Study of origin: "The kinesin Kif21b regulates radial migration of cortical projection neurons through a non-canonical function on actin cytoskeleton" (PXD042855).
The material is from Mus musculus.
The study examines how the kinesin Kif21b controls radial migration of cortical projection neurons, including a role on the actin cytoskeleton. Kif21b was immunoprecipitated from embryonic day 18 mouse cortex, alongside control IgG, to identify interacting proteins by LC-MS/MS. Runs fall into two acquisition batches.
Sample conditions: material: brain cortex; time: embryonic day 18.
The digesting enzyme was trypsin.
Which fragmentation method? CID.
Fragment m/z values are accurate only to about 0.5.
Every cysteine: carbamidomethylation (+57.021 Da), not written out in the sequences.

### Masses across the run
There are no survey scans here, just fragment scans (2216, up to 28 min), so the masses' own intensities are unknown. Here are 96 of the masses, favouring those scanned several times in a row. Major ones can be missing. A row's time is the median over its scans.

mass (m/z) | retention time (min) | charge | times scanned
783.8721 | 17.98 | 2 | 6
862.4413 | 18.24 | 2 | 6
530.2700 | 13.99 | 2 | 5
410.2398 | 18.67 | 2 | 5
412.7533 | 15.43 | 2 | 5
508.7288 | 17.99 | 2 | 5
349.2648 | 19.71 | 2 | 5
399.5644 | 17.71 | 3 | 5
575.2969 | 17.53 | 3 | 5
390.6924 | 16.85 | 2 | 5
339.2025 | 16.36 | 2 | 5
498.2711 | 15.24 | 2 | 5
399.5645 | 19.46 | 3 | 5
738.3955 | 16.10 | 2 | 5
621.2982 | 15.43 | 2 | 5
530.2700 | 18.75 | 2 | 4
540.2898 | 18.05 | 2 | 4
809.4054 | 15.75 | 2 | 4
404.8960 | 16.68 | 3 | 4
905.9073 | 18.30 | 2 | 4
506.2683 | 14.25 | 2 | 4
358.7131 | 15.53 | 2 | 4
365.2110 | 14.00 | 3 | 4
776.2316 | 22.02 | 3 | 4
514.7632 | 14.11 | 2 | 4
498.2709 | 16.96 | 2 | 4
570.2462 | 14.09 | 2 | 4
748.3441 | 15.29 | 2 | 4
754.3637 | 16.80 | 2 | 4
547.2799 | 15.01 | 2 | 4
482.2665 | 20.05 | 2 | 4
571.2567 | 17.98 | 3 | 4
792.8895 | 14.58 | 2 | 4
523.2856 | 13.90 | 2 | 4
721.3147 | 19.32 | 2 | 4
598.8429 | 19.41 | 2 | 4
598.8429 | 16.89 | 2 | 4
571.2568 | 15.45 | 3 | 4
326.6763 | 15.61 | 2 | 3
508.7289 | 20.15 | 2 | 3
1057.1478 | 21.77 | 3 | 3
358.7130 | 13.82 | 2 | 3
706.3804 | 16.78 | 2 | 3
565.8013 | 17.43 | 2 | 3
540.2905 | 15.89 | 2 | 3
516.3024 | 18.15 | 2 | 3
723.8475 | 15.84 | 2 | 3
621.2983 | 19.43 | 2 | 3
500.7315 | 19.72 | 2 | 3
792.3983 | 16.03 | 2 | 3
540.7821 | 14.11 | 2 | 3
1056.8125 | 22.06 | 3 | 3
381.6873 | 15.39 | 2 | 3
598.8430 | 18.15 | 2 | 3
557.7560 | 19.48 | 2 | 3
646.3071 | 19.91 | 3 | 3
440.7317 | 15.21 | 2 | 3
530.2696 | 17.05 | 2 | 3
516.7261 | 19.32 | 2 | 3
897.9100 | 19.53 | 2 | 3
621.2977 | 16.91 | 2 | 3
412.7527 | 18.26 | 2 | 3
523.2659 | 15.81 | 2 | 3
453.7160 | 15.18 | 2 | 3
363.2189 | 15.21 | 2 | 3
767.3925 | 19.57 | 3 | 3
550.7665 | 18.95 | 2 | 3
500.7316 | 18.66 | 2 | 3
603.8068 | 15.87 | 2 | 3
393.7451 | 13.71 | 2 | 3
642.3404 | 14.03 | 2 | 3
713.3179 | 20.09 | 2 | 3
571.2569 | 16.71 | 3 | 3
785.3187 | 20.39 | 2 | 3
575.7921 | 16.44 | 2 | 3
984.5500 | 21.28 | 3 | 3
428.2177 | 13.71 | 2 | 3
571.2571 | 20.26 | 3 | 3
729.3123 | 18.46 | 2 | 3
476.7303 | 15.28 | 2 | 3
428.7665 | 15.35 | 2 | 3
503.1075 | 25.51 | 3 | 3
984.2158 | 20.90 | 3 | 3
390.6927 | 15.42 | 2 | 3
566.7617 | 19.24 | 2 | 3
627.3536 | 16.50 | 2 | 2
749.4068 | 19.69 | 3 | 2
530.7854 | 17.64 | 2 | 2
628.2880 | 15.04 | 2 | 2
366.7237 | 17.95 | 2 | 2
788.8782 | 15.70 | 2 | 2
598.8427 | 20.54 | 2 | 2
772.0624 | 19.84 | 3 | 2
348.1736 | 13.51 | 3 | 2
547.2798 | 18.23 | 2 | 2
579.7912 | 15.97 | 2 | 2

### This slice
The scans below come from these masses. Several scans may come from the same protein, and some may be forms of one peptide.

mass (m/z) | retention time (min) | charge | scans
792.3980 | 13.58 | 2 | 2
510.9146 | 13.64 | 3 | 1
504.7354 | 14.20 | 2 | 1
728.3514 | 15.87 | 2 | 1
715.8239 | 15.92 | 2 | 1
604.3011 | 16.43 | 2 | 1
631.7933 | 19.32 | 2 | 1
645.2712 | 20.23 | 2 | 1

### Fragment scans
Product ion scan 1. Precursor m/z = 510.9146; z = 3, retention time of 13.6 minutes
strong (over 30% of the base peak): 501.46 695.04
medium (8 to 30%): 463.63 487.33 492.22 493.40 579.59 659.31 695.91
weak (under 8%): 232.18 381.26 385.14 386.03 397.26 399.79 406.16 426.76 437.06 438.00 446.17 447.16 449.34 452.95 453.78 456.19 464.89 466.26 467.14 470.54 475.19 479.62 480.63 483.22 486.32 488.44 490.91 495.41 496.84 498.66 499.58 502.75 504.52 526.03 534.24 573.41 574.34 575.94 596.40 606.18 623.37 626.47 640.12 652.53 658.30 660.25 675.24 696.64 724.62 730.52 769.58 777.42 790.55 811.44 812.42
First choice: AAACAHPVLCVQPH
Posterior probability: 99%
Source protein: Nuclear factor 1 C-type (Nfic, P70255)
Fragment annotation:
| m/z | ion |
|---|---|
| 695.04 | y12^2+ |
| 463.63 | y12^3+ |
| 659.31 | y11^2+ |
| 579.59 | y10^2+ |
| 487.33 | y13^3+ |
| 730.52 | y13^2+ |
| 475.19 | y8^2+ |

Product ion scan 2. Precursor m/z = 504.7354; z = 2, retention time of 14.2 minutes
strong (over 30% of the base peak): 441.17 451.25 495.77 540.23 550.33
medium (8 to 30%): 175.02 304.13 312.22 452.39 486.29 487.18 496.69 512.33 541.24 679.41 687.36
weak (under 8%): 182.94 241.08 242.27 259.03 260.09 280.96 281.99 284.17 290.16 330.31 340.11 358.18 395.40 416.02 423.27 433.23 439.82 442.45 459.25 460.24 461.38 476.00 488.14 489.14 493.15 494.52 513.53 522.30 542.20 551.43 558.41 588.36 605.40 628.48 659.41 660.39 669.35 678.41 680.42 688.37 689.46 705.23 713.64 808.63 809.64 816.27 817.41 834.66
First choice: EAEEVFER
Posterior probability: 99%
Source protein: Telomeric repeat-binding factor 1 (Terf1, P70371)
Fragment annotation:
| m/z | ion |
|---|---|
| 451.25 | y3 |
| 540.23 | b5-18 |
| 495.77 | p-18^2+ |
| 550.33 | y4 |
| 441.17 | b4-18 |
| 304.13 | y2 |
| 687.36 | b6-18 |
| 452.39 | y3 13C |
| 679.41 | y5 |
| 541.24 | b5-18 13C |
| 312.22 | b3-18 |
| 175.02 | y1 |
| 551.43 | y4 13C |
| 816.27 | b7-18 |
| 680.42 | y5 13C |
| 459.25 | b4 |
| 688.37 | b6-18 13C |
| 433.23 | y3-18 |

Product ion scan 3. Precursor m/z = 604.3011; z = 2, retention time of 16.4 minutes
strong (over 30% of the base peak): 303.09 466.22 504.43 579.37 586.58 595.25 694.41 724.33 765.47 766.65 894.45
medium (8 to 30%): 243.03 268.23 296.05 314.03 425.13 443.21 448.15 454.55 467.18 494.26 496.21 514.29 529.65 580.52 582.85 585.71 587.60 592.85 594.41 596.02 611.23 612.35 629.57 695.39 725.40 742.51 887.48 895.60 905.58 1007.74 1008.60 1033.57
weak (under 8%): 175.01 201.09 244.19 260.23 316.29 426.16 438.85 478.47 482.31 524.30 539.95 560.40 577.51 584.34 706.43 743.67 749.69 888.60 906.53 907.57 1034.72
First choice: EALEADLYQR
Posterior probability: 99%
Source protein: DNA repair protein XRCC4 (Xrcc4, Q924T3)
Fragment annotation:
| m/z | ion |
|---|---|
| 765.47 | y6 |
| 595.25 | p-18^2+ |
| 466.22 | y3 |
| 694.41 | y5 |
| 894.45 | y7 |
| 504.43 | y8^2+ |
| 303.09 | y2 |
| 766.65 | y6 13C |
| 724.33 | b7-18 |
| 579.37 | y4 |
| 611.23 | b6-18 |
| 695.39 | y5 13C |
| 887.48 | b8-18 |
| 467.18 | y3 13C |
| 895.60 | y7 13C |
| 496.21 | b5-18 |
| 443.21 | b4 |
| 742.51 | b7 |
| 580.52 | y4 13C |
| 905.58 | b8 |
| 514.29 | b5 |
| 725.40 | b7-18 13C |
| 612.35 | b6-18 13C |
| 1033.57 | b9 |
| 1034.72 | b9 13C |
| 201.09 | b2 |
| 539.95 | y9^2+ |
| 888.60 | b8-18 13C |
| 175.01 | y1 |
| 743.67 | b7 13C |
| 906.53 | b8 13C |
| 438.85 | y7-18^2+ |

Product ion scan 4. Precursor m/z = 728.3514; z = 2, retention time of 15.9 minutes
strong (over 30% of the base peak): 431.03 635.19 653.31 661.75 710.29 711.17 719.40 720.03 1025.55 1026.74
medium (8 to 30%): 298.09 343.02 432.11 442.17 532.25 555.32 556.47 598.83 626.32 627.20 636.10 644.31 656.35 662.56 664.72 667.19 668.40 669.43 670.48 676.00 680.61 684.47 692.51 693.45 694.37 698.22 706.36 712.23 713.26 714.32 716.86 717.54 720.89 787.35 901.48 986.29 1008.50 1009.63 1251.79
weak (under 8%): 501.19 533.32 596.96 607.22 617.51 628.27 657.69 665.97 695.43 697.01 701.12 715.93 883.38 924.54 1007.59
First choice: IIAEGANGPTTPEAD
Posterior probability: 90%
Source protein: Glutamate dehydrogenase 1, mitochondrial (Glud1, P26443)
Fragment annotation:
| m/z | ion |
|---|---|
| 719.40 | p-18^2+ |
| 431.03 | y4 |
| 1025.55 | b11 |
| 1026.74 | b11 13C |
| 1008.50 | b11-17 |
| 555.32 | b6 |
| 432.11 | y4 13C |
| 298.09 | b3 |
| 787.35 | y8 |
| 1009.63 | b11-17 13C |
| 901.48 | y9 |
| 532.25 | y5 |
| 556.47 | b6 13C |
| 1007.59 | b11-18 |
| 924.54 | b10 |
| 883.38 | y9-18 |

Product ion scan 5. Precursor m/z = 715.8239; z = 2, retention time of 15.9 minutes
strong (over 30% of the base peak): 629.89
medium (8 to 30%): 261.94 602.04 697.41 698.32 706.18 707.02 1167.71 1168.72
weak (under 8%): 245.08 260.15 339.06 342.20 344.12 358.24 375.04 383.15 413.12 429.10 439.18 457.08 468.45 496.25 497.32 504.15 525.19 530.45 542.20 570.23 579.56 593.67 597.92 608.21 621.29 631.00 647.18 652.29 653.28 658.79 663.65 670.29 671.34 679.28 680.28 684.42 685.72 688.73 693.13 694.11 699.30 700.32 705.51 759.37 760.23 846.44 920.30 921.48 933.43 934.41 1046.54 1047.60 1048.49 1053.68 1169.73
First choice: TAPLQCISM(+15.99)AEGH
Posterior probability: 95%
Source protein: Kinesin-like protein KIF21B (Kif21b, Q9QXL1)
Fragment annotation:
| m/z | ion |
|---|---|
| 629.89 | y11^2+ |
| 647.18 | y6 |
| 671.34 | b6 |
| 383.15 | b4 |
| 542.20 | y5-18 |
| 920.30 | y8 |
| 1048.49 | y9 |
| 760.23 | y7 |
| 342.20 | y3 |
| 653.28 | b6-18 |
| 413.12 | y4 |
| 921.48 | y8 13C |

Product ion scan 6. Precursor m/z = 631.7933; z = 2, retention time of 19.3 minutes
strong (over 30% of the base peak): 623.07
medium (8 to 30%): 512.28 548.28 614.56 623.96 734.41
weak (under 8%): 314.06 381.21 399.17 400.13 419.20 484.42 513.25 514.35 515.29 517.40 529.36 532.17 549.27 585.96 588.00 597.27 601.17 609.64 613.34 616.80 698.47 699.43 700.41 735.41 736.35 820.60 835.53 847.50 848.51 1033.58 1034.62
First choice: QTWLWEEDR
Posterior probability: 99%
Source protein: Telomeric repeat-binding factor 1 (Terf1, P70371)
Fragment annotation:
| m/z | ion |
|---|---|
| 623.07 | p-18^2+ |
| 734.41 | y5 |
| 548.28 | y4 |
| 512.28 | b4-17 |
| 698.47 | b5-17 |
| 735.41 | y5 13C |
| 549.27 | y4 13C |
| 847.50 | y6 |
| 399.17 | b3-17 |
| 517.40 | y7^2+ |
| 513.25 | b4-17 13C |
| 419.20 | y3 |
| 699.43 | b5-17 13C |
| 1033.58 | y7 |
| 529.36 | b4 |
| 848.51 | y6 13C |
| 1034.62 | y7 13C |

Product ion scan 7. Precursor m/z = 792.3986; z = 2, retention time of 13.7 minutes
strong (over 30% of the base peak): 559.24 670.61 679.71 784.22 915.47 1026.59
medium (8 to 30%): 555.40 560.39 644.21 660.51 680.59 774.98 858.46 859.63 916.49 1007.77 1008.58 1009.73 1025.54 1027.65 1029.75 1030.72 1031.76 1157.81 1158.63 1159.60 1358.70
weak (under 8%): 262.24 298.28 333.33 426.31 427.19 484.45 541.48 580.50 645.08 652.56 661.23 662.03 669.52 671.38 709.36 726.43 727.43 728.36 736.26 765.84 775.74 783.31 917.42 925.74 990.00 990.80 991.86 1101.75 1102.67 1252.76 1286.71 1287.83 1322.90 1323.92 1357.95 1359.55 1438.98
Compared with scan 4, this peptide measures about 128.09 Da heavier. Recurring here: scan 4's b3, b6 and b11. Moved by the same mass: scan 4's y4 to 559.24 (y5 here), y5 to 660.51 (y6 here), y8 to 915.47 (y9 here), y9 to 1029.75 (y10 here).
First choice: IIAEGANGPTTPEADK
Posterior probability: 99%
Source protein: Glutamate dehydrogenase 1, mitochondrial (Glud1, P26443)
Fragment annotation:
| m/z | ion |
|---|---|
| 559.24 | y5 |
| 915.47 | y9 |
| 679.71 | y14^2+ |
| 670.61 | y14-18^2+ |
| 1008.58 | b11-17 |
| 560.39 | y5 13C |
| 858.46 | y8 |
| 916.49 | y9 13C |
| 1029.75 | y10 |
| 1009.73 | b11-17 13C |
| 859.63 | y8 13C |
| 644.21 | y13^2+ |
| 660.51 | y6 |
| 555.40 | b6 |
| 1007.77 | b11-18 |
| 1025.54 | b11 |
| 1157.81 | y12 |
| 333.33 | y3 |
| 652.56 | b7-17 |
| 669.52 | b7 |
| 427.19 | b4 |
| 709.36 | b8-17 |
| 298.28 | b3 |
| 484.45 | b5 |
| 1286.71 | y13 |
| 726.43 | b8 |
| 262.24 | y2 |
| 1322.90 | b14 |

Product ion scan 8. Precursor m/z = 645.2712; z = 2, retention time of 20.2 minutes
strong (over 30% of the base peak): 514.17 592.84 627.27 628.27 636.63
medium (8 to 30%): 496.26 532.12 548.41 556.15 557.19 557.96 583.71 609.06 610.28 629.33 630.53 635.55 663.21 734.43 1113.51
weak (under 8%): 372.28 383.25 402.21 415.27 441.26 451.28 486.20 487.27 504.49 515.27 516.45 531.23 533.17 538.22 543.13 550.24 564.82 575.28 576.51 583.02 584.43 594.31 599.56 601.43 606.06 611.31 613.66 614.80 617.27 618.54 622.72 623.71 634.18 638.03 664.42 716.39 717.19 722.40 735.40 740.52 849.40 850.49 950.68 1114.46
First choice: EM(+15.99)SWIADTYAS
Posterior probability: 80%
Other candidates: EMSW(+15.99)IADTYAS 15%
These differ only in where the modification sits.
Source protein: Glutamate dehydrogenase 1, mitochondrial (Glud1, P26443)
Fragment annotation for the leading candidate:
| m/z | ion |
|---|---|
| 636.63 | p-18^2+ |
| 627.27 | y6 |
| 556.15 | y5 |
| 1113.51 | b9 |
| 663.21 | b5 |
| 532.12 | b4-18 |
| 734.43 | b6 |
| 1114.46 | b9 13C |
| 740.52 | y7 |
| 849.40 | b7 |
| 441.26 | y4 |
| 735.40 | b6 13C |
| 722.40 | y7-18 |
| 716.39 | b6-18 |
| 538.22 | y5-18 |
| 550.24 | b4 |

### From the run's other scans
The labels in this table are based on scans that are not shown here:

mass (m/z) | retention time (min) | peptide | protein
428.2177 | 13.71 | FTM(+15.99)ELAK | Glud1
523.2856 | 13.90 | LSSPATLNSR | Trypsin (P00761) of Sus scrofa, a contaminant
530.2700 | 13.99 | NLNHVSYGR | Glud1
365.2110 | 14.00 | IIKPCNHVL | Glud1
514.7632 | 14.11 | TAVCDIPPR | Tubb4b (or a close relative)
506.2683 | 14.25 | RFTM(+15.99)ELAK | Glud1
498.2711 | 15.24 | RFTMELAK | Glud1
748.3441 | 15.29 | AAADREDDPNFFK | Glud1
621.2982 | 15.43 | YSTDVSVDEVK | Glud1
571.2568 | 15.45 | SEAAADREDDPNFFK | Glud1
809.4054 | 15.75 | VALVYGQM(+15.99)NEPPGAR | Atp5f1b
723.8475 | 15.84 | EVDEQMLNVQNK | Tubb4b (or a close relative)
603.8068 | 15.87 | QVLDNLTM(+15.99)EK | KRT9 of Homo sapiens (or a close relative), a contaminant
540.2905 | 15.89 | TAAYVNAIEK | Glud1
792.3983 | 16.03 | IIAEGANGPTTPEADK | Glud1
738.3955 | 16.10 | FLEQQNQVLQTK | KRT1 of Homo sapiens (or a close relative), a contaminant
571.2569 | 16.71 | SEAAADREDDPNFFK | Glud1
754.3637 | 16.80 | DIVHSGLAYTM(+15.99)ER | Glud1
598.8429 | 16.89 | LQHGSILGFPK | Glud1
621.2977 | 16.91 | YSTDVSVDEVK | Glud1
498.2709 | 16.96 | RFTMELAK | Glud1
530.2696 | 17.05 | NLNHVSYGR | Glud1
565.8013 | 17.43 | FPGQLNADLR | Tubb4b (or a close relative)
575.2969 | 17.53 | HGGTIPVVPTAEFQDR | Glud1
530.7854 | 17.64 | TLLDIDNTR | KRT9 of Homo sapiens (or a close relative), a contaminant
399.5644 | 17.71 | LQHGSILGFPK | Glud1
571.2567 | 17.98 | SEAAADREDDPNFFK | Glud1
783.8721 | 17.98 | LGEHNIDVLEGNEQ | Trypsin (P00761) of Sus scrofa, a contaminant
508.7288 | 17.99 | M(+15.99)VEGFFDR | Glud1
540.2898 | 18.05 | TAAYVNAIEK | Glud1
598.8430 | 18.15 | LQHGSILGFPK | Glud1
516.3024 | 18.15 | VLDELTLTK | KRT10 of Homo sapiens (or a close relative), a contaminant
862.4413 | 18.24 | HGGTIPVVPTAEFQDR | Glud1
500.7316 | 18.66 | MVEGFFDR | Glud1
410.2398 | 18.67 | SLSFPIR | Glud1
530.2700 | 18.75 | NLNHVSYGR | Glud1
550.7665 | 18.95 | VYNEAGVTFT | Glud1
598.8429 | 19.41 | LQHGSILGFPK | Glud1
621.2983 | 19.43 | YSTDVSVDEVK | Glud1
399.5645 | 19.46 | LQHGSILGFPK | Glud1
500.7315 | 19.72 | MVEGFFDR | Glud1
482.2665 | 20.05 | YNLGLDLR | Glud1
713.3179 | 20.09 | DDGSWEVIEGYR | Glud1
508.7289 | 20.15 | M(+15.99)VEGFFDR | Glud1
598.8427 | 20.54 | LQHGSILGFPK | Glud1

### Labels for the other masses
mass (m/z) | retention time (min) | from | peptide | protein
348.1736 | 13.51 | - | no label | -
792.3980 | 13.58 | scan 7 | IIAEGANGPTTPEADK | Glud1
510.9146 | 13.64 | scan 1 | AAACAHPVLCVQPH | Nfic
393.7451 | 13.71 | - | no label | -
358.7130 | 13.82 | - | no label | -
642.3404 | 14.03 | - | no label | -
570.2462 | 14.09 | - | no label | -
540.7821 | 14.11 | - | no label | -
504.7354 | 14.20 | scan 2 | EAEEVFER | Terf1
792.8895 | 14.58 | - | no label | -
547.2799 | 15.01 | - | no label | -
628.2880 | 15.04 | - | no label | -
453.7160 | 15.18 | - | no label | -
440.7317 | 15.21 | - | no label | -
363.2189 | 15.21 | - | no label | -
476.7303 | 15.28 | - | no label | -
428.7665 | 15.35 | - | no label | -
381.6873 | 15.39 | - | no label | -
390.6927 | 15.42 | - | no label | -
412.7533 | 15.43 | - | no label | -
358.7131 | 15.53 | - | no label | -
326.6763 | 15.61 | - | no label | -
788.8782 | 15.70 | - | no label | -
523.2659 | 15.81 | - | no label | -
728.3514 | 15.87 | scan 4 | IIAEGANGPTTPEAD | Glud1
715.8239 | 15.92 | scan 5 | TAPLQCISM(+15.99)AEGH | Kif21b
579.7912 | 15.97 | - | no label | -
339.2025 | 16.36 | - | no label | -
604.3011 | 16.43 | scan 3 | EALEADLYQR | Xrcc4
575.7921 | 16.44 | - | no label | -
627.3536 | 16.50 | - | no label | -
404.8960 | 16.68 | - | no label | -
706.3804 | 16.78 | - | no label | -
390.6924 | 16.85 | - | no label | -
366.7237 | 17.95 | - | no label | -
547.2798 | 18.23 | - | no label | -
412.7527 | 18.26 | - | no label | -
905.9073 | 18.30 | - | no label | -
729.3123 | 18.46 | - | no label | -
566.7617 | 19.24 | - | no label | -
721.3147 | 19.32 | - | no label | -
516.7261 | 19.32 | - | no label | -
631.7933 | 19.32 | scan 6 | QTWLWEEDR | Terf1
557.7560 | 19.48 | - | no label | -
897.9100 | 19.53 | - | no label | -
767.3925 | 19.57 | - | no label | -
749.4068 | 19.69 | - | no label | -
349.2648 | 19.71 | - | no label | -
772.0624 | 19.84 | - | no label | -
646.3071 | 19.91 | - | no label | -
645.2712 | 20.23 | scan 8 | EM(+15.99)SWIADTYAS (site uncertain) | Glud1
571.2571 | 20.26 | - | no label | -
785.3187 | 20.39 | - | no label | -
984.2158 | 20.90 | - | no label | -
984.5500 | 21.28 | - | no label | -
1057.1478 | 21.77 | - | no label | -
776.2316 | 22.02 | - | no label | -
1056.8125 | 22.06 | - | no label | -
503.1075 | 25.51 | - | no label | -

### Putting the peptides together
- Scans 2 and 6: 2 peptides of Telomeric repeat-binding factor 1 (Terf1, P70371). These scans cover residues 179-186 and 368-376 of its 421 residues.
- Scans 4, 7 and 8: 3 peptides of Glutamate dehydrogenase 1, mitochondrial (Glud1, P26443). These scans cover residues 232-242 and 400-415 of its 558 residues.